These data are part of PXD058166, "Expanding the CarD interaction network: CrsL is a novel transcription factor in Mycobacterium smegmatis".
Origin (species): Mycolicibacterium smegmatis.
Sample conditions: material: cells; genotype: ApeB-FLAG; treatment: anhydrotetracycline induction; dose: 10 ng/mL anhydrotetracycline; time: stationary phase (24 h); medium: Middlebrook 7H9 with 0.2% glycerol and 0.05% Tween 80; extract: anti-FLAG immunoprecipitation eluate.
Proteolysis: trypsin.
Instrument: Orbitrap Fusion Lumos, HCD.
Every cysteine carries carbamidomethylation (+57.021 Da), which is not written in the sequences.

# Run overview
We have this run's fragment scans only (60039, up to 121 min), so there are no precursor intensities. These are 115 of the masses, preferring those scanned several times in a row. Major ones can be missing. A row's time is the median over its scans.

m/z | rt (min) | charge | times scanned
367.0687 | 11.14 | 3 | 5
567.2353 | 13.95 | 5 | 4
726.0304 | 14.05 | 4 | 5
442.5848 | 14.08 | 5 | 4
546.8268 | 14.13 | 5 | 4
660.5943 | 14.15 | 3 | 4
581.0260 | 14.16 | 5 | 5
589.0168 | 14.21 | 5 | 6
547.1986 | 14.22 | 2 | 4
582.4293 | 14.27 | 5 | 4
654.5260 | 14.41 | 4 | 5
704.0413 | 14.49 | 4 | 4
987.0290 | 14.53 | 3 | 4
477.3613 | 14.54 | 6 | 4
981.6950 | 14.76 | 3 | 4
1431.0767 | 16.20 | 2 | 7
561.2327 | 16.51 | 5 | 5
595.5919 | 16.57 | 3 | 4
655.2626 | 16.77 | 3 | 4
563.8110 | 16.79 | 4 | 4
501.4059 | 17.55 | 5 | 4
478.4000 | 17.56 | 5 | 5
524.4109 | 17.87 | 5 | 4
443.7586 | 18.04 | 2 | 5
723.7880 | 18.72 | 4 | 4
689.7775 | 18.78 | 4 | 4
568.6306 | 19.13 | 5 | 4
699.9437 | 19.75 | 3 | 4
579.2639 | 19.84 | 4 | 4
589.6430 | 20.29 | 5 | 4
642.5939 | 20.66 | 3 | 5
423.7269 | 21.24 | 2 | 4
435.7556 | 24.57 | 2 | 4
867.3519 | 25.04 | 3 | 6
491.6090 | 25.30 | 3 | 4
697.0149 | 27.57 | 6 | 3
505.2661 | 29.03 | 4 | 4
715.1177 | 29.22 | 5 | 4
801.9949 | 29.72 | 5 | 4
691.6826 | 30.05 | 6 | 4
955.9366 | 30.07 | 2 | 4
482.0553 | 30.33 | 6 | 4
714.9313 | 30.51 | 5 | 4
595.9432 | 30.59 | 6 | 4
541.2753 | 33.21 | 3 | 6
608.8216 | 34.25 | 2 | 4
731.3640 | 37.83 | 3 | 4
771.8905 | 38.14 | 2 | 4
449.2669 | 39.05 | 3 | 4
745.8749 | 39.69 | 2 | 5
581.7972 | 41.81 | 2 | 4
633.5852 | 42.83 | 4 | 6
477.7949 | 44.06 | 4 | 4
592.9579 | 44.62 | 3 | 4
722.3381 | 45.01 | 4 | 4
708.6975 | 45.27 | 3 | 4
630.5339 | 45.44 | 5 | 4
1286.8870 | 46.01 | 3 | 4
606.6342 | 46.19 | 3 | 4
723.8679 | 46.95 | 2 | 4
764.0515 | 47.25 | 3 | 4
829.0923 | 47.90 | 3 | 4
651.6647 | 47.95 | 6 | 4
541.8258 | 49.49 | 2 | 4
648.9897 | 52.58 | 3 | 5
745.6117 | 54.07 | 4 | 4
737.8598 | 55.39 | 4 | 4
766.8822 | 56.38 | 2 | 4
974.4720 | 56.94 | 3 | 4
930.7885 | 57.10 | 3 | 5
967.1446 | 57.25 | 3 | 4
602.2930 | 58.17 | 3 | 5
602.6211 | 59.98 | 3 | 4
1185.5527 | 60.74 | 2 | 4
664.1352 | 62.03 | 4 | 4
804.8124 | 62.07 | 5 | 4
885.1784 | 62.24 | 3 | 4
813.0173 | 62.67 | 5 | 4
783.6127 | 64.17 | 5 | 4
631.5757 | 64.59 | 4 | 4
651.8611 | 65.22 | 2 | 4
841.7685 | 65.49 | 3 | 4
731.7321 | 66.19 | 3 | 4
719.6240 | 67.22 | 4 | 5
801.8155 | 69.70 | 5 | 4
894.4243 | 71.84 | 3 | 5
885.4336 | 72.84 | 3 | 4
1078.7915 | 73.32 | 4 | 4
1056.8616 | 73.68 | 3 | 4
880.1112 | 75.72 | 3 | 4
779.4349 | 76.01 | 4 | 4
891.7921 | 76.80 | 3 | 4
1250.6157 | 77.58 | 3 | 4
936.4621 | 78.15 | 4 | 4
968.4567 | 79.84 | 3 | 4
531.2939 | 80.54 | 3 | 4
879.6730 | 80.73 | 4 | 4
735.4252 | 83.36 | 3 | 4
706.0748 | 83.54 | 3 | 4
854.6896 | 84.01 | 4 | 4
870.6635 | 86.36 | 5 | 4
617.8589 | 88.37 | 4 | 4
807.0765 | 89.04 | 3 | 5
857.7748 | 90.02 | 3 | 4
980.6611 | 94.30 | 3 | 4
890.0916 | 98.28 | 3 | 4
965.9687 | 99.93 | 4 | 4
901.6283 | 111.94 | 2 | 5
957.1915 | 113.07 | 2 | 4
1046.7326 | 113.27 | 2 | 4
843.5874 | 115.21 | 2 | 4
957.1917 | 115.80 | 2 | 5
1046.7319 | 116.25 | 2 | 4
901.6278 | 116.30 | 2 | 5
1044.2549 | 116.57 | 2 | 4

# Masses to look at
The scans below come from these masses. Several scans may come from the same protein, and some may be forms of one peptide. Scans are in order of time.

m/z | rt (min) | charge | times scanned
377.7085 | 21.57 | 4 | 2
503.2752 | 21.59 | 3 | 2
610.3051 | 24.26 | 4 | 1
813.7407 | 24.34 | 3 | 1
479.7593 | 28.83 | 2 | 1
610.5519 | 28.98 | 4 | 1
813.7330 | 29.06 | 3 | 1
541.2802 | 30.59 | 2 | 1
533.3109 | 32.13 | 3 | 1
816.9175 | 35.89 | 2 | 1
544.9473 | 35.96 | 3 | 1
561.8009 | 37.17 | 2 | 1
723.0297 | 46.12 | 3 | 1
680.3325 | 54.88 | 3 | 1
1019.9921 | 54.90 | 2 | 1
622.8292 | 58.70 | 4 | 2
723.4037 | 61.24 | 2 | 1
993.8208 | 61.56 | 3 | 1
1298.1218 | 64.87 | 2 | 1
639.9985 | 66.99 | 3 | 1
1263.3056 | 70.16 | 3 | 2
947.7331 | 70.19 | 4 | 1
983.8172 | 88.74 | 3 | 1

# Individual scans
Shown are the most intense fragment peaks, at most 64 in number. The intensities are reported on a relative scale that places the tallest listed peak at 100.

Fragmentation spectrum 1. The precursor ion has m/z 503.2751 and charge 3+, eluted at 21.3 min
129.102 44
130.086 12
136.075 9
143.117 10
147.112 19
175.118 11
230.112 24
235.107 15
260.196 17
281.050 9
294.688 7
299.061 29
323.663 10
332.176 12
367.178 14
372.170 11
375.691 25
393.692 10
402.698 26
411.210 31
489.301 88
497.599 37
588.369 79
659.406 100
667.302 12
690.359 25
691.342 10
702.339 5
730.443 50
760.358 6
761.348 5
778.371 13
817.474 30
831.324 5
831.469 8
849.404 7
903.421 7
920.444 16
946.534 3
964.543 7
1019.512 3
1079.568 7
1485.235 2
ID: KGDKDFSAAVTQIK
ID confidence: 0.99
Also possible: n/a
Peak assignments:
129.102 44 y1-H2O
130.086 12 y1-NH3
136.075 9 ?
143.117 10 ?
147.112 19 y1
175.118 11 ?
230.112 24 internal TQ
235.107 15 internal FS
260.196 17 y2
281.050 9 ?
294.688 7 y5^2
299.061 29 ?
323.663 10 ?
332.176 12 ?
367.178 14 ?
372.170 11 ?
375.691 25 ?
393.692 10 ?
402.698 26 ?
411.210 31 ?
489.301 88 y4
497.599 37 prec-NH3^3
588.369 79 y5
659.406 100 y6
667.302 12 ?
690.359 25 y13^2
691.342 10 b6
702.339 5 ?
730.443 50 y7
760.358 6 b7-H2O
761.348 5 b7-NH3
778.371 13 b7
817.474 30 y8
831.324 5 ?
831.469 8 ?
849.404 7 b8
903.421 7 b9-NH3
920.444 16 b9
946.534 3 y9-H2O
964.543 7 y9
1019.512 3 b10
1079.568 7 y10
1485.235 2 ?

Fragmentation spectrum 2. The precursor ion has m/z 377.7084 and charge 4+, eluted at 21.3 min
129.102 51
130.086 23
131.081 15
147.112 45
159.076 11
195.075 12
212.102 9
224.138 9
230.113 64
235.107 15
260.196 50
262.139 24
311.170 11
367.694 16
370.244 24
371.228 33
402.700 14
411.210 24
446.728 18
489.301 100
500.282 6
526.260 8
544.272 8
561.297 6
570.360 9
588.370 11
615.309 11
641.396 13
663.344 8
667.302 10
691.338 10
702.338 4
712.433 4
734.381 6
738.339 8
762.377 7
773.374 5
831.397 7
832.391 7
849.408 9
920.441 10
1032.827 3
Same neutral mass as scan 1, in a different charge state and at about the same time. The peaks in common include scan 1's b6, b8, b9, y1, y2, y4 and y5.
ID: KGDKDFSAAVTQIK
ID confidence: 0.99
Also possible: n/a
Peak assignments:
129.102 51 y1-H2O
130.086 23 y1-NH3
131.081 15 internal SA-CO
147.112 45 y1
159.076 11 internal SA
195.075 12 ?
212.102 9 internal TQ-H2O
224.138 9 ?
230.113 64 internal TQ
235.107 15 internal FS
260.196 50 y2
262.139 24 ?
311.170 11 ?
367.694 16 ?
370.244 24 y3-H2O
371.228 33 y3-NH3
402.700 14 ?
411.210 24 ?
446.728 18 ?
489.301 100 y4
500.282 6 ?
526.260 8 b5-H2O
544.272 8 b5
561.297 6 ?
570.360 9 y5-H2O
588.370 11 y5
615.309 11 ?
641.396 13 y6-H2O
663.344 8 a6
667.302 10 ?
691.338 10 b6
702.338 4 ?
712.433 4 y7-H2O
734.381 6 ?
738.339 8 ?
762.377 7 ?
773.374 5 ?
831.397 7 b8-H2O
832.391 7 ?
849.408 9 b8
920.441 10 b9
1032.827 3 ?

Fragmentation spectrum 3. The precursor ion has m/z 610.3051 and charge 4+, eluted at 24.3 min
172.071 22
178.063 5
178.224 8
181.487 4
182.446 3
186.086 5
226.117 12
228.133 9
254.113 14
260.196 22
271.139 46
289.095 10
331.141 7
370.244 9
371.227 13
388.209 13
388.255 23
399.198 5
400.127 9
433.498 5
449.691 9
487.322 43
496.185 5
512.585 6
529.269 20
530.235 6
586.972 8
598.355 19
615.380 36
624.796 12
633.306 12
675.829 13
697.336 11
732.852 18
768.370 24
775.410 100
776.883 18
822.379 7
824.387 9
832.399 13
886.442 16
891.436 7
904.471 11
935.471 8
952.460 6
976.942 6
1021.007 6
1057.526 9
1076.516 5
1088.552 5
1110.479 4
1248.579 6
ID: NGVQMAIDKHNAANAQCQVQLK
ID confidence: 0.99
Also possible: n/a
Peak assignments:
172.071 22 b2
178.063 5 ?
178.224 8 ?
181.487 4 ?
182.446 3 ?
186.086 5 internal NA
226.117 12 ?
228.133 9 internal VQ
254.113 14 b3-NH3
260.196 22 y2
271.139 46 b3
289.095 10 internal QC
331.141 7 internal QMA
370.244 9 y3-H2O
371.227 13 y3-NH3
388.209 13 y6^2
388.255 23 y3
399.198 5 b4
400.127 9 ?
433.498 5 ?
449.691 9 ?
487.322 43 y4
496.185 5 ?
512.585 6 b15^3
529.269 20 ?
530.235 6 b5
586.972 8 ?
598.355 19 y5-NH3
615.380 36 y5
624.796 12 ?
633.306 12 ?
675.829 13 b13^2
697.336 11 b7-NH3
732.852 18 b14^2
768.370 24 b15^2
775.410 100 y6
776.883 18 ?
822.379 7 ?
824.387 9 ?
832.399 13 b16^2
886.442 16 y7-NH3
891.436 7 ?
904.471 11 ?
935.471 8 ?
952.460 6 ?
976.942 6 ?
1021.007 6 ?
1057.526 9 ?
1076.516 5 ?
1088.552 5 y9
1110.479 4 ?
1248.579 6 ?

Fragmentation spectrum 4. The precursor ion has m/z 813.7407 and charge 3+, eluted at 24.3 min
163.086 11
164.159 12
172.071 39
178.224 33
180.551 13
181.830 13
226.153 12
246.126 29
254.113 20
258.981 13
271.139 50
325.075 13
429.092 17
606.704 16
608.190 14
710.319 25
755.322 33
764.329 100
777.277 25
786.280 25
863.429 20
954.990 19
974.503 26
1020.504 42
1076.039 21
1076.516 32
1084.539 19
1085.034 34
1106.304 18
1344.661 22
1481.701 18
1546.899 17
ID: NGVQMAIDKHNAANAQCQVQLK at M+1
ID confidence: 0.90
Also possible: n/a
Peak assignments:
163.086 11 ?
164.159 12 ?
172.071 39 b2
178.224 33 ?
180.551 13 ?
181.830 13 ?
226.153 12 ?
246.126 29 ?
254.113 20 b3-NH3
258.981 13 ?
271.139 50 b3
325.075 13 ?
429.092 17 ?
606.704 16 ?
608.190 14 ?
710.319 25 ?
755.322 33 ?
764.329 100 ?
777.277 25 ?
786.280 25 ?
863.429 20 ?
954.990 19 y17^2
974.503 26 y8
1020.504 42 y18^2
1076.039 21 ?
1076.516 32 b10-H2O
1084.539 19 y19^2
1085.034 34 y19^2 M+1
1106.304 18 ?
1344.661 22 y12
1481.701 18 ?
1546.899 17 ?

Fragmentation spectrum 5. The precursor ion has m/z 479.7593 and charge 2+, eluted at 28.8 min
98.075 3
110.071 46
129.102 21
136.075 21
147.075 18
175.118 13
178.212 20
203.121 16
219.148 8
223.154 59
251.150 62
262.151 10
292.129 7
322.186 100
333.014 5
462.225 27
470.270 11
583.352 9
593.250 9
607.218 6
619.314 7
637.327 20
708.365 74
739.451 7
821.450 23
ID: HLGLTDFR
ID confidence: 0.80
Also possible: n/a
Peak assignments:
98.075 3 ?
110.071 46 H immonium
129.102 21 ?
136.075 21 ?
147.075 18 ?
175.118 13 y1
178.212 20 ?
203.121 16 ?
219.148 8 ?
223.154 59 a2
251.150 62 b2
262.151 10 ?
292.129 7 ?
322.186 100 y2
333.014 5 ?
462.225 27 ?
470.270 11 ?
583.352 9 ?
593.250 9 ?
607.218 6 ?
619.314 7 b6-H2O
637.327 20 b6
708.365 74 y6
739.451 7 ?
821.450 23 y7

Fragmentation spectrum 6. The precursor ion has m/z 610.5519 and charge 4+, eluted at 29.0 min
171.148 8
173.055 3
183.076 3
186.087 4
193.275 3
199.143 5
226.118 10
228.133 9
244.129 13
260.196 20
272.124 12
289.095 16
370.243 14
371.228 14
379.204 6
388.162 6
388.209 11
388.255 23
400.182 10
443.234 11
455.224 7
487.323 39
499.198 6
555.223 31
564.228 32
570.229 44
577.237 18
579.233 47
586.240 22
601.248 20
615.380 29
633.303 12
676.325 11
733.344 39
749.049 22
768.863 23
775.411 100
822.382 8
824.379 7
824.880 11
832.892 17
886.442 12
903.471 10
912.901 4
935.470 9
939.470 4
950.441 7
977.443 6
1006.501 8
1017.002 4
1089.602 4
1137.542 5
Against scan 3, the neutral mass is about 0.99 Da heavier. Shared peaks include that scan's y2, y3, y4, y5, y6 and y6^2. Moved by the same mass, divided by the ion's charge: scan 3's b2 to 173.06, b3 to 272.12, b4 to 400.18, b13^2 to 676.33, b14^2 to 733.34.
ID: N(deam)GVQMAIDKHNAANAQCQVQLK
ID confidence: 0.98
Also possible: n/a
Peak assignments:
171.148 8 ?
173.055 3 b2
183.076 3 ?
186.087 4 internal NA
193.275 3 ?
199.143 5 ?
226.118 10 ?
228.133 9 internal VQ
244.129 13 a3
260.196 20 y2
272.124 12 b3
289.095 16 internal QC
370.243 14 y3-H2O
371.228 14 y3-NH3
379.204 6 ?
388.162 6 internal CQV
388.209 11 y6^2
388.255 23 y3
400.182 10 b4
443.234 11 ?
455.224 7 ?
487.323 39 y4
499.198 6 ?
555.223 31 ?
564.228 32 ?
570.229 44 ?
577.237 18 ?
579.233 47 ?
586.240 22 ?
601.248 20 ?
615.380 29 y5
633.303 12 ?
676.325 11 b13^2
733.344 39 b14^2
749.049 22 ?
768.863 23 b15^2
775.411 100 y6
822.382 8 ?
824.379 7 b16-NH3^2
824.880 11 b16-NH3^2 M+1
832.892 17 b16^2
886.442 12 y7-NH3
903.471 10 y7
912.901 4 b17^2
935.470 9 ?
939.470 4 ?
950.441 7 ?
977.443 6 ?
1006.501 8 ?
1017.002 4 ?
1089.602 4 ?
1137.542 5 ?

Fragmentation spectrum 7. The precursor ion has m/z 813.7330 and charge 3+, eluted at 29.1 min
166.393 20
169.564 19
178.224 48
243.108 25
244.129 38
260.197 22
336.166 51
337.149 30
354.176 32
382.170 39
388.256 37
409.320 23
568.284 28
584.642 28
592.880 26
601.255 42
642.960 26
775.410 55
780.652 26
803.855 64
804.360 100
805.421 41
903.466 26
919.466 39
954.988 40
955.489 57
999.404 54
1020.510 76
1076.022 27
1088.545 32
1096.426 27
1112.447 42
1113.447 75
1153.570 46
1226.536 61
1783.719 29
The same neutral mass as scan 6, at another charge and at about the same time. The peaks in common include that scan's y2, y3, y6 and y7.
ID: N(deam)GVQMAIDKHNAANAQCQVQLK
ID confidence: 0.90
Also possible: n/a
Peak assignments:
166.393 20 ?
169.564 19 ?
178.224 48 ?
243.108 25 ?
244.129 38 a3
260.197 22 y2
336.166 51 ?
337.149 30 ?
354.176 32 ?
382.170 39 b4-H2O
388.256 37 y3
409.320 23 ?
568.284 28 ?
584.642 28 ?
592.880 26 ?
601.255 42 ?
642.960 26 ?
775.410 55 y6
780.652 26 ?
803.855 64 ?
804.360 100 ?
805.421 41 y14^2
903.466 26 y7
919.466 39 y16^2
954.988 40 y17^2
955.489 57 y17^2 M+1
999.404 54 ?
1020.510 76 y18^2
1076.022 27 y19-NH3^2
1088.545 32 y9
1096.426 27 ?
1112.447 42 ?
1113.447 75 ?
1153.570 46 y21-H2O^2
1226.536 61 ?
1783.719 29 ?

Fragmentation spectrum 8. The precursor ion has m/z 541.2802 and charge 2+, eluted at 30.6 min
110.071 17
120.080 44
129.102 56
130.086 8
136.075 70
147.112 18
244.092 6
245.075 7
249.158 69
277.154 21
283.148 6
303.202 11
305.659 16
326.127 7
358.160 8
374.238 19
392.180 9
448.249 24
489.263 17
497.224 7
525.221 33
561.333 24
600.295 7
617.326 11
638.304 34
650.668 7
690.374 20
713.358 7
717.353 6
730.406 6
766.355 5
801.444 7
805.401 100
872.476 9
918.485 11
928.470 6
ID: YLDELATTR
ID confidence: 0.99
Also possible: n/a
Peak assignments:
110.071 17 ?
120.080 44 ?
129.102 56 ?
130.086 8 ?
136.075 70 Y immonium
147.112 18 ?
244.092 6 ?
245.075 7 internal DE
249.158 69 a2
277.154 21 b2
283.148 6 ?
303.202 11 ?
305.659 16 ?
326.127 7 ?
358.160 8 internal LDE
374.238 19 ?
392.180 9 b3
448.249 24 y4
489.263 17 ?
497.224 7 ?
525.221 33 ?
561.333 24 y5
600.295 7 ?
617.326 11 ?
638.304 34 ?
650.668 7 ?
690.374 20 y6
713.358 7 ?
717.353 6 ?
730.406 6 ?
766.355 5 ?
801.444 7 ?
805.401 100 y7
872.476 9 ?
918.485 11 y8
928.470 6 ?
Apparently also in the isolation window: MGHAGAIISGGKGTADEKFAALQDAGVK, 5+, precursor 540.88. Ions: 147.11 = y1, 303.20 = y3, 326.13 = b3, 374.24 = y4, 489.26 = y5, 525.22 = b6, 617.33 = y6, 638.30 = b7, 730.41 = y7, 801.44 = y8, 872.48 = y9

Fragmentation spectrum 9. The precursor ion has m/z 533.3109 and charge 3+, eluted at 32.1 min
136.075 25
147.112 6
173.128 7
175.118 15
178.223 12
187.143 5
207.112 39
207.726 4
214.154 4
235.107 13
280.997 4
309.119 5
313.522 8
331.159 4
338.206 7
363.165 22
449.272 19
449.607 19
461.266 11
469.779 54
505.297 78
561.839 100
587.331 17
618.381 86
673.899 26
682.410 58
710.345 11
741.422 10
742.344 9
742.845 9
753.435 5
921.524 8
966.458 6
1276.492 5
ID: AYQLLAPASRPAAIR
ID confidence: 0.90
Also possible: n/a
Peak assignments:
136.075 25 Y immonium
147.112 6 ?
173.128 7 ?
175.118 15 y1
178.223 12 ?
187.143 5 ?
207.112 39 a2
207.726 4 ?
214.154 4 ?
235.107 13 b2
280.997 4 ?
309.119 5 ?
313.522 8 ?
331.159 4 ?
338.206 7 ?
363.165 22 b3
449.272 19 ?
449.607 19 ?
461.266 11 y9-NH3^2
469.779 54 y9^2
505.297 78 y10^2
561.839 100 y11^2
587.331 17 ?
618.381 86 y12^2
673.899 26 y13-NH3^2
682.410 58 y13^2
710.345 11 ?
741.422 10 ?
742.344 9 ?
742.845 9 ?
753.435 5 y7-NH3
921.524 8 y9-NH3
966.458 6 ?
1276.492 5 ?

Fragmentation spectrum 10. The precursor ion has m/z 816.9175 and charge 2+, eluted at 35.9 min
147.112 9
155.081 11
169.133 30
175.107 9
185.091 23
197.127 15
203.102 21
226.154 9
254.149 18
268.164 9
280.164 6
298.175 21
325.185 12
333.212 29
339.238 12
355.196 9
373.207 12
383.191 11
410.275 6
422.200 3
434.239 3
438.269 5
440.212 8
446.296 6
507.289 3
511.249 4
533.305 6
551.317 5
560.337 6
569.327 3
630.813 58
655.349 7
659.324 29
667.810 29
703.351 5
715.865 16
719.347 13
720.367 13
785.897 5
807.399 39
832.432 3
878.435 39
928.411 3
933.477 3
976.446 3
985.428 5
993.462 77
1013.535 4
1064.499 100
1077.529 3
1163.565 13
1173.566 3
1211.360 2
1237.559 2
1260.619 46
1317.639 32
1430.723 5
ID: TTLGPVADASCNISVK
ID confidence: 0.99
Also possible: n/a
Peak assignments:
147.112 9 y1
155.081 11 internal GP
169.133 30 internal PV-CO
175.107 9 a2
185.091 23 b2-H2O
197.127 15 internal PV
203.102 21 b2
226.154 9 ?
254.149 18 internal GPV
268.164 9 internal LGP
280.164 6 ?
298.175 21 b3-H2O
325.185 12 internal GPVA
333.212 29 y3
339.238 12 ?
355.196 9 b4-H2O
373.207 12 b4
383.191 11 internal PVAD
410.275 6 ?
422.200 3 ?
434.239 3 ?
438.269 5 ?
440.212 8 ?
446.296 6 y4
507.289 3 ?
511.249 4 ?
533.305 6 ?
551.317 5 b6-H2O
560.337 6 y5
569.327 3 b6
630.813 58 y12^2
655.349 7 ?
659.324 29 y13^2
667.810 29 ?
703.351 5 ?
715.865 16 y14^2
719.347 13 ?
720.367 13 y6
785.897 5 ?
807.399 39 y7
832.432 3 ?
878.435 39 y8
928.411 3 ?
933.477 3 ?
976.446 3 ?
985.428 5 ?
993.462 77 y9
1013.535 4 ?
1064.499 100 y10
1077.529 3 ?
1163.565 13 y11
1173.566 3 ?
1211.360 2 ?
1237.559 2 ?
1260.619 46 y12
1317.639 32 y13
1430.723 5 y14

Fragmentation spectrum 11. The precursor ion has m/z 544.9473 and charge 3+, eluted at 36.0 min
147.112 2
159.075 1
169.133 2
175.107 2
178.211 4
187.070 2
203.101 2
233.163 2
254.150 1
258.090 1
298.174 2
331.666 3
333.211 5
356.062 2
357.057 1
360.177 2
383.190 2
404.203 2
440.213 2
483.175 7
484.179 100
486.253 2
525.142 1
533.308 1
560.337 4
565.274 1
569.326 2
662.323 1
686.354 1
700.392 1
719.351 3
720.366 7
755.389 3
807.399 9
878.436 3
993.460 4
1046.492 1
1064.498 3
The same neutral mass as scan 10, at another charge and at about the same time. Shared peaks include scan 10's y1, y3, y5, y6, y7, y8, y9 and y10.
ID: TTLGPVADASCNISVK
ID confidence: 0.99
Also possible: n/a
Peak assignments:
147.112 2 y1
159.075 1 ?
169.133 2 ?
175.107 2 a2
178.211 4 ?
187.070 2 ?
203.101 2 b2
233.163 2 ?
254.150 1 internal GPV
258.090 1 ?
298.174 2 b3-H2O
331.666 3 ?
333.211 5 y3
356.062 2 ?
357.057 1 ?
360.177 2 ?
383.190 2 internal PVAD
404.203 2 y7^2
440.213 2 ?
483.175 7 ?
484.179 100 ?
486.253 2 ?
525.142 1 ?
533.308 1 ?
560.337 4 y5
565.274 1 ?
569.326 2 b6
662.323 1 ?
686.354 1 ?
700.392 1 ?
719.351 3 ?
720.366 7 y6
755.389 3 b8
807.399 9 y7
878.436 3 y8
993.460 4 y9
1046.492 1 y10-H2O
1064.498 3 y10

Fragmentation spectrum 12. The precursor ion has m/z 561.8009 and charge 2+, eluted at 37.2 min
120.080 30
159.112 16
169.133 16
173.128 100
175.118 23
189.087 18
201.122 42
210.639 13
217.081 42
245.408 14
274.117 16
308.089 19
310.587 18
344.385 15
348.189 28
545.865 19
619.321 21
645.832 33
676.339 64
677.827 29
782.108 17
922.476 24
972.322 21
ID: TVFVGPNGFGK
ID confidence: 0.85
Also possible: n/a
Peak assignments:
120.080 30 F immonium
159.112 16 ?
169.133 16 ?
173.128 100 a2
175.118 23 ?
189.087 18 ?
201.122 42 b2
210.639 13 ?
217.081 42 ?
245.408 14 ?
274.117 16 ?
308.089 19 ?
310.587 18 ?
344.385 15 ?
348.189 28 b3
545.865 19 ?
619.321 21 y6
645.832 33 ?
676.339 64 y7
677.827 29 ?
782.108 17 ?
922.476 24 y9
972.322 21 ?

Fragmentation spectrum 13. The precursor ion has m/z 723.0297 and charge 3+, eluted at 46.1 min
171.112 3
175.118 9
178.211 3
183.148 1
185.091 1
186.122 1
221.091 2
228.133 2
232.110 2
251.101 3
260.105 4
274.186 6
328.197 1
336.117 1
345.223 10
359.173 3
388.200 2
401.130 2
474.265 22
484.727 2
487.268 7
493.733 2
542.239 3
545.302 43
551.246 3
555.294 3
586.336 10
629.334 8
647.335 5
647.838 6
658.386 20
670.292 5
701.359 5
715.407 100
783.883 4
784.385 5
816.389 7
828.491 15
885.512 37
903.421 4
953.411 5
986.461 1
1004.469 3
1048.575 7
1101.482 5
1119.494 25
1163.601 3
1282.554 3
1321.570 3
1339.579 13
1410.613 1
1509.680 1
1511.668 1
ID: KVCVVDDSTDYGLGLAEAVR
ID confidence: 0.99
Also possible: n/a
Peak assignments:
171.112 3 internal GL
175.118 9 y1
178.211 3 ?
183.148 1 ?
185.091 1 ?
186.122 1 ?
221.091 2 internal YG
228.133 2 internal GLG
232.110 2 internal VC-CO
251.101 3 ?
260.105 4 internal VC
274.186 6 y2
328.197 1 y3-NH3
336.117 1 internal DYG
345.223 10 y3
359.173 3 internal VCV
388.200 2 b3
401.130 2 ?
474.265 22 y4
484.727 2 ?
487.268 7 b4
493.733 2 b9-H2O^2
542.239 3 ?
545.302 43 y5
551.246 3 b10-H2O^2
555.294 3 ?
586.336 10 b5
629.334 8 ?
647.335 5 ?
647.838 6 ?
658.386 20 y6
670.292 5 b12^2
701.359 5 b6
715.407 100 y7
783.883 4 ?
784.385 5 ?
816.389 7 b7
828.491 15 y8
885.512 37 y9
903.421 4 b8
953.411 5 ?
986.461 1 b9-H2O
1004.469 3 b9
1048.575 7 y10
1101.482 5 b10-H2O
1119.494 25 b10
1163.601 3 y11
1282.554 3 b11
1321.570 3 b12-H2O
1339.579 13 b12
1410.613 1 ?
1509.680 1 b14
1511.668 1 ?

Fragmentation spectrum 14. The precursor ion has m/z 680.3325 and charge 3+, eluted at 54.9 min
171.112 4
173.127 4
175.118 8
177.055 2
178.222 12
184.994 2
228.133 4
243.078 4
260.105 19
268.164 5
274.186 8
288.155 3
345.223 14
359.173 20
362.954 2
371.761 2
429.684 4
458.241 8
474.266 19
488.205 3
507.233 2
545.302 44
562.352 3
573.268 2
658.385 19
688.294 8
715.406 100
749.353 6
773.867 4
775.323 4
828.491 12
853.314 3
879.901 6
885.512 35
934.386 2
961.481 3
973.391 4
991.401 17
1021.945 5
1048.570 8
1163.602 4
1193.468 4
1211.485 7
Against scan 13, this peptide measures about 128.09 Da lighter. Recurring here: scan 13's y4, y5, y6, y7, y8, y9, y10 and y11. Shifted by that mass: scan 13's b3 to 260.11 (b2 here), b4 to 359.17 (b3 here), b5 to 458.24 (b4 here), b6 to 573.27 (b5 here), b7 to 688.29 (b6 here).
ID: VCVVDDSTDYGLGLAEAVR
ID confidence: 0.99
Also possible: n/a
Peak assignments:
171.112 4 internal GL
173.127 4 ?
175.118 8 y1
177.055 2 ?
178.222 12 ?
184.994 2 ?
228.133 4 internal GLG
243.078 4 ?
260.105 19 b2
268.164 5 ?
274.186 8 y2
288.155 3 ?
345.223 14 y3
359.173 20 b3
362.954 2 ?
371.761 2 ?
429.684 4 ?
458.241 8 b4
474.266 19 y4
488.205 3 ?
507.233 2 ?
545.302 44 y5
562.352 3 ?
573.268 2 b5
658.385 19 y6
688.294 8 b6
715.406 100 y7
749.353 6 ?
773.867 4 ?
775.323 4 b7
828.491 12 y8
853.314 3 ?
879.901 6 ?
885.512 35 y9
934.386 2 ?
961.481 3 ?
973.391 4 b9-H2O
991.401 17 b9
1021.945 5 ?
1048.570 8 y10
1163.602 4 y11
1193.468 4 b11-H2O
1211.485 7 b11

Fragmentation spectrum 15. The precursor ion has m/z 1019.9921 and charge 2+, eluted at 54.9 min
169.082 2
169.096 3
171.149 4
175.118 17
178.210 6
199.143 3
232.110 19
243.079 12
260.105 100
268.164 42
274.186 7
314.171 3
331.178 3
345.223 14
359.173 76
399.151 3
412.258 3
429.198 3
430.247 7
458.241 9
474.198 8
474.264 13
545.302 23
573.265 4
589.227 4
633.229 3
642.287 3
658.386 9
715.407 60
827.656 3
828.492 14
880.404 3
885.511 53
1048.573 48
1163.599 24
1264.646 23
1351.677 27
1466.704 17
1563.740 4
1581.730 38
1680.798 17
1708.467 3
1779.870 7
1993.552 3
The same neutral mass as scan 14, in a different charge state and at about the same time. Shared peaks include that scan's y4, y5, y6, y7, y8, y9, y10 and y11.
ID: VCVVDDSTDYGLGLAEAVR
ID confidence: 0.99
Also possible: n/a
Peak assignments:
169.082 2 ?
169.096 3 ?
171.149 4 internal VV-CO
175.118 17 y1
178.210 6 ?
199.143 3 internal VV
232.110 19 a2
243.079 12 ?
260.105 100 b2
268.164 42 ?
274.186 7 y2
314.171 3 internal VVD
331.178 3 a3
345.223 14 y3
359.173 76 b3
399.151 3 ?
412.258 3 ?
429.198 3 internal VVDD
430.247 7 a4
458.241 9 b4
474.198 8 internal CVVD
474.264 13 y4
545.302 23 y5
573.265 4 b5
589.227 4 ?
633.229 3 ?
642.287 3 ?
658.386 9 y6
715.407 60 y7
827.656 3 ?
828.492 14 y8
880.404 3 ?
885.511 53 y9
1048.573 48 y10
1163.599 24 y11
1264.646 23 y12
1351.677 27 y13
1466.704 17 y14
1563.740 4 ?
1581.730 38 y15
1680.798 17 y16
1708.467 3 ?
1779.870 7 y17
1993.552 3 ?

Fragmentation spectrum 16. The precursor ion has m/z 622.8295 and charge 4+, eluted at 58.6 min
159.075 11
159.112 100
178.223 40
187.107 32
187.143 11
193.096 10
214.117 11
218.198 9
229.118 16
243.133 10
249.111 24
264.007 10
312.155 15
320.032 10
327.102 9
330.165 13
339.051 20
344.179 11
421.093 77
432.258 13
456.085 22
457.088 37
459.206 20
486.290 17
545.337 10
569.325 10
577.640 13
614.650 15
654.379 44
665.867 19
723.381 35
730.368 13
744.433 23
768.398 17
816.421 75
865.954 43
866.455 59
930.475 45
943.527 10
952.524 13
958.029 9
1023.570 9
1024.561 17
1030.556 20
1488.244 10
ID: SVIDTLEVWDGHLAAHGAALVASR
ID confidence: 0.99
Also possible: n/a
Peak assignments:
159.075 11 internal AS
159.112 100 a2
178.223 40 ?
187.107 32 b2
187.143 11 ?
193.096 10 ?
214.117 11 ?
218.198 9 ?
229.118 16 internal ID
243.133 10 internal LE
249.111 24 ?
264.007 10 ?
312.155 15 internal IDT-H2O
320.032 10 ?
327.102 9 ?
330.165 13 internal IDT
339.051 20 ?
344.179 11 internal TLE
421.093 77 ?
432.258 13 y4
456.085 22 ?
457.088 37 ?
459.206 20 internal DTLE
486.290 17 ?
545.337 10 y5
569.325 10 ?
577.640 13 y17^3
614.650 15 ?
654.379 44 ?
665.867 19 y14^2
723.381 35 y15^2
730.368 13 y21^3
744.433 23 y8
768.398 17 ?
816.421 75 y16^2
865.954 43 y17^2
866.455 59 y17^2 M+1
930.475 45 y18^2
943.527 10 ?
952.524 13 y10
958.029 9 ?
1023.570 9 y11
1024.561 17 ?
1030.556 20 ?
1488.244 10 ?

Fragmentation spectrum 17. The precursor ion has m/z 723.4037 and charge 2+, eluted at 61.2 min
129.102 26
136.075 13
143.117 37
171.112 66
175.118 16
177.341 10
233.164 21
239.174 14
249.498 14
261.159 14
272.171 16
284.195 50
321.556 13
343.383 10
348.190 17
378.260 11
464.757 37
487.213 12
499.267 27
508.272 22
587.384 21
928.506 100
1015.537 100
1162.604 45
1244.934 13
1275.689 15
ID: AVLFSPEDLSLVR
ID confidence: 0.99
Also possible: n/a
Peak assignments:
129.102 26 ?
136.075 13 ?
143.117 37 a2
171.112 66 b2
175.118 16 y1
177.341 10 ?
233.164 21 internal LF-CO
239.174 14 ?
249.498 14 ?
261.159 14 internal LF
272.171 16 ?
284.195 50 b3
321.556 13 ?
343.383 10 ?
348.190 17 internal LFS
378.260 11 ?
464.757 37 y8^2
487.213 12 ?
499.267 27 y9-H2O^2
508.272 22 y9^2
587.384 21 y5
928.506 100 y8
1015.537 100 y9
1162.604 45 y10
1244.934 13 ?
1275.689 15 y11

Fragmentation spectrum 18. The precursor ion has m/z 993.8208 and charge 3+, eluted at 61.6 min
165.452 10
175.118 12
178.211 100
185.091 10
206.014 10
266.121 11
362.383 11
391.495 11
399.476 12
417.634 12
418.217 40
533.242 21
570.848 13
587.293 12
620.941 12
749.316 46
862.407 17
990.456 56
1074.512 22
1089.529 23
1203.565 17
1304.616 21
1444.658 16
ID: ATGDVFNQAGLVATTASATNVQLSEN(deam)GWR
ID confidence: 0.90
Also possible: n/a
Peak assignments:
165.452 10 ?
175.118 12 y1
178.211 100 ?
185.091 10 ?
206.014 10 ?
266.121 11 ?
362.383 11 ?
391.495 11 ?
399.476 12 ?
417.634 12 ?
418.217 40 y3
533.242 21 y4
570.848 13 ?
587.293 12 ?
620.941 12 ?
749.316 46 y6
862.407 17 y7
990.456 56 y8
1074.512 22 b11
1089.529 23 y9
1203.565 17 y10
1304.616 21 y11
1444.658 16 y13-H2O

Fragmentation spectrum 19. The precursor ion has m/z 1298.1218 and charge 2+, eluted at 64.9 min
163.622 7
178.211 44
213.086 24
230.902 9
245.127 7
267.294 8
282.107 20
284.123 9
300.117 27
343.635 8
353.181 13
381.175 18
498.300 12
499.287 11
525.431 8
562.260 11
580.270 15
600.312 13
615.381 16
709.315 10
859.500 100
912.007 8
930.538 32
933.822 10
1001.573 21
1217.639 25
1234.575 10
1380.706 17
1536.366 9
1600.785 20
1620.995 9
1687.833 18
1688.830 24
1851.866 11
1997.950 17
ID: GAAPDSVFYSGYYSEAAPFVQQLK
ID confidence: 0.90
Also possible: n/a
Peak assignments:
163.622 7 ?
178.211 44 ?
213.086 24 internal PD
230.902 9 ?
245.127 7 internal PF
267.294 8 ?
282.107 20 internal PDS-H2O
284.123 9 internal APD
300.117 27 internal PDS
343.635 8 ?
353.181 13 ?
381.175 18 ?
498.300 12 y4-H2O
499.287 11 y4-NH3
525.431 8 ?
562.260 11 ?
580.270 15 b7-H2O
600.312 13 internal PFVQQ
615.381 16 y5
709.315 10 internal PDSVFY
859.500 100 y7
912.007 8 ?
930.538 32 y8
933.822 10 ?
1001.573 21 y9
1217.639 25 y11
1234.575 10 ?
1380.706 17 y12
1536.366 9 ?
1600.785 20 y14
1620.995 9 ?
1687.833 18 y15
1688.830 24 y15 M+1
1851.866 11 ?
1997.950 17 y17

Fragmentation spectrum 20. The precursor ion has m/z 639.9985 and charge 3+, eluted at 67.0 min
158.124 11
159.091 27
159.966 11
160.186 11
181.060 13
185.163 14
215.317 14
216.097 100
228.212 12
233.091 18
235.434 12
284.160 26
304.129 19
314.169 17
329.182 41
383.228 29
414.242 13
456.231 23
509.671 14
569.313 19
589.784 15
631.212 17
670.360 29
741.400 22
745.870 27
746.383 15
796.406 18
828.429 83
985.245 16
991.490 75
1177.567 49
ID: TNLVEALWYSATLGSHR
ID confidence: 0.99
Also possible: n/a
Peak assignments:
158.124 11 ?
159.091 27 W immonium
159.966 11 ?
160.186 11 ?
181.060 13 ?
185.163 14 ?
215.317 14 ?
216.097 100 b2
228.212 12 ?
233.091 18 ?
235.434 12 ?
284.160 26 ?
304.129 19 ?
314.169 17 internal EAL
329.182 41 b3
383.228 29 ?
414.242 13 ?
456.231 23 y4
509.671 14 ?
569.313 19 y5
589.784 15 ?
631.212 17 ?
670.360 29 y6
741.400 22 ?
745.870 27 y13^2
746.383 15 ?
796.406 18 ?
828.429 83 y8
985.245 16 ?
991.490 75 y9
1177.567 49 ?

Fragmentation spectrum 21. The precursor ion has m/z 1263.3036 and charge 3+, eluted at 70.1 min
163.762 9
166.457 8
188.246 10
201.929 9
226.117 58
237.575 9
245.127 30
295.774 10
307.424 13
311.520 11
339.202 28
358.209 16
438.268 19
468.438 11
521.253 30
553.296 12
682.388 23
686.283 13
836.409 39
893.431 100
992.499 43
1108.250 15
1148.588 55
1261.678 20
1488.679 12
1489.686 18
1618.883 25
ID: AFDTEGDPQKATGVAPQIVDEPFIIGVVGPAFSGETK
ID confidence: 0.60
Also possible: n/a
Peak assignments:
163.762 9 ?
166.457 8 ?
188.246 10 ?
201.929 9 ?
226.117 58 internal PQ
237.575 9 ?
245.127 30 internal PF
295.774 10 ?
307.424 13 ?
311.520 11 ?
339.202 28 internal PQI
358.209 16 internal PFI
438.268 19 internal PQIV
468.438 11 ?
521.253 30 y5
553.296 12 internal PQIVD
682.388 23 ?
686.283 13 ?
836.409 39 y8
893.431 100 y9
992.499 43 y10
1108.250 15 ?
1148.588 55 y12
1261.678 20 y13
1488.679 12 b15
1489.686 18 b15 M+1
1618.883 25 y16

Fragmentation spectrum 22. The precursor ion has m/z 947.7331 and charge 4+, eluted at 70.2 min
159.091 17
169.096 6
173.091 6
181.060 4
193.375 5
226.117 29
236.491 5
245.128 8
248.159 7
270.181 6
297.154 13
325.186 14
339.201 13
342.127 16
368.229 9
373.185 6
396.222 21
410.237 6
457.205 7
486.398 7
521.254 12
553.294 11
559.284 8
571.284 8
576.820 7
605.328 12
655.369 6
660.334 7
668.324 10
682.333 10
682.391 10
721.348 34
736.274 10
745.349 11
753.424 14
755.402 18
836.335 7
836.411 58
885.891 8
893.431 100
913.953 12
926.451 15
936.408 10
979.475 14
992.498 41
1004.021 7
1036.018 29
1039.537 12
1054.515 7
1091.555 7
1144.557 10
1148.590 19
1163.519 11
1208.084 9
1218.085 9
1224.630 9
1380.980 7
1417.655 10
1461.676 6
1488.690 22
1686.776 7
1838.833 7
ID: AFDTEGDPQKATGVAPQIVDEPFIIGVVGPAFSGETK
ID confidence: 0.90
Also possible: n/a
Peak assignments:
159.091 17 ?
169.096 6 internal AP
173.091 6 internal AT
181.060 4 ?
193.375 5 ?
226.117 29 internal PQ
236.491 5 ?
245.128 8 internal PF
248.159 7 y2
270.181 6 internal IGV
297.154 13 internal APQ
325.186 14 internal GVAP
339.201 13 internal PQI
342.127 16 internal DEP
368.229 9 ?
373.185 6 internal GPAF
396.222 21 internal VAPQ
410.237 6 internal APQI
457.205 7 ?
486.398 7 ?
521.254 12 y5
553.294 11 internal PQIVD
559.284 8 ?
571.284 8 ?
576.820 7 ?
605.328 12 ?
655.369 6 ?
660.334 7 ?
668.324 10 y6
682.333 10 internal PQIVDE
682.391 10 ?
721.348 34 y7-H2O
736.274 10 b7
745.349 11 ?
753.424 14 ?
755.402 18 ?
836.335 7 ?
836.411 58 y8
885.891 8 ?
893.431 100 y9
913.953 12 b18^2
926.451 15 ?
936.408 10 ?
979.475 14 ?
992.498 41 y10
1004.021 7 ?
1036.018 29 ?
1039.537 12 ?
1054.515 7 ?
1091.555 7 ?
1144.557 10 ?
1148.590 19 y12
1163.519 11 ?
1208.084 9 ?
1218.085 9 ?
1224.630 9 ?
1380.980 7 ?
1417.655 10 b14
1461.676 6 ?
1488.690 22 b15
1686.776 7 ?
1838.833 7 ?

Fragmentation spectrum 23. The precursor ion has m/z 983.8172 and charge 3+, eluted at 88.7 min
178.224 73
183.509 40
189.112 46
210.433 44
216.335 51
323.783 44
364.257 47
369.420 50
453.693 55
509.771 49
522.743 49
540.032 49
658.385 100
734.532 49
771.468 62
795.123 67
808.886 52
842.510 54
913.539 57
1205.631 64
ID: SSVEAIEDAPGPESVEFYEAALLDALAR
ID confidence: 0.60
Also possible: n/a
Peak assignments:
178.224 73 ?
183.509 40 ?
189.112 46 ?
210.433 44 ?
216.335 51 ?
323.783 44 ?
364.257 47 ?
369.420 50 ?
453.693 55 ?
509.771 49 ?
522.743 49 ?
540.032 49 ?
658.385 100 y6
734.532 49 ?
771.468 62 y7
795.123 67 ?
808.886 52 ?
842.510 54 y8
913.539 57 y9
1205.631 64 y11

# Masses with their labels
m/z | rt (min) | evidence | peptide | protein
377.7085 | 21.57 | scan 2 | KGDKDFSAAVTQIK | Extracellular ligand-binding receptor (I7G1I1)
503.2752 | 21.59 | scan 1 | KGDKDFSAAVTQIK | Extracellular ligand-binding receptor (I7G1I1)
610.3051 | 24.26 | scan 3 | NGVQMAIDKHNAANAQCQVQLK | Extracellular ligand-binding receptor (I7G1I1)
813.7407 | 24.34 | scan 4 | NGVQMAIDKHNAANAQCQVQLK at M+1 | Extracellular ligand-binding receptor (I7G1I1)
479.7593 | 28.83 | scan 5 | HLGLTDFR (uncertain) | recF, if the peptide is right
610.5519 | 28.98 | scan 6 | N(deam)GVQMAIDKHNAANAQCQVQLK | Extracellular ligand-binding receptor (I7G1I1)
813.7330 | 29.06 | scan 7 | N(deam)GVQMAIDKHNAANAQCQVQLK | Extracellular ligand-binding receptor (I7G1I1)
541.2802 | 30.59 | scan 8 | YLDELATTR | recF
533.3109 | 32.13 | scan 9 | AYQLLAPASRPAAIR | recF
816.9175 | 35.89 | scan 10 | TTLGPVADASCNISVK | Extracellular ligand-binding receptor (I7G1I1)
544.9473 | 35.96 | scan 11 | TTLGPVADASCNISVK | Extracellular ligand-binding receptor (I7G1I1)
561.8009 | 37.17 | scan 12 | TVFVGPNGFGK | recF
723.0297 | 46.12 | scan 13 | KVCVVDDSTDYGLGLAEAVR | Extracellular ligand-binding receptor (I7G1I1)
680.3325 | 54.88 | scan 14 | VCVVDDSTDYGLGLAEAVR | Extracellular ligand-binding receptor (I7G1I1)
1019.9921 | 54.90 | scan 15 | VCVVDDSTDYGLGLAEAVR | Extracellular ligand-binding receptor (I7G1I1)
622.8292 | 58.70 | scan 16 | SVIDTLEVWDGHLAAHGAALVASR | recF
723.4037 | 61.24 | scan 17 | AVLFSPEDLSLVR | recF
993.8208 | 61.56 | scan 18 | ATGDVFNQAGLVATTASATNVQLSEN(deam)GWR | Extracellular ligand-binding receptor (I7G1I1)
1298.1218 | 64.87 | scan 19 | GAAPDSVFYSGYYSEAAPFVQQLK | Extracellular ligand-binding receptor (I7G1I1)
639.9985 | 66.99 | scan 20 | TNLVEALWYSATLGSHR | recF
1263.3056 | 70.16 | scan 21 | AFDTEGDPQKATGVAPQIVDEPFIIGVVGPAFSGETK (uncertain) | Extracellular ligand-binding receptor (I7G1I1), if the peptide is right
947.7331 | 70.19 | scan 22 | AFDTEGDPQKATGVAPQIVDEPFIIGVVGPAFSGETK | Extracellular ligand-binding receptor (I7G1I1)
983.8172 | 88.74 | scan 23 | SSVEAIEDAPGPESVEFYEAALLDALAR (uncertain) | recF, if the peptide is right

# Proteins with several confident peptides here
- Scans 1, 2, 3, 4, 6, 7, 10, 11, 13, 14, 15, 18, 19 and 22: 8 peptides of Extracellular ligand-binding receptor (MSMEI_3164, I7G1I1). These scans cover residues 97-184 and 212-285 of its 403 residues. Scan 21 may belong here too.
- Scans 8, 9, 12, 16, 17 and 20: 6 peptides of DNA replication and repair protein RecF (recF, A0QND8). These scans cover residues 26-53, 114-126, 135-143, 178-201 and 215-229 of its 384 residues. Scans 5 and 23 may belong here too.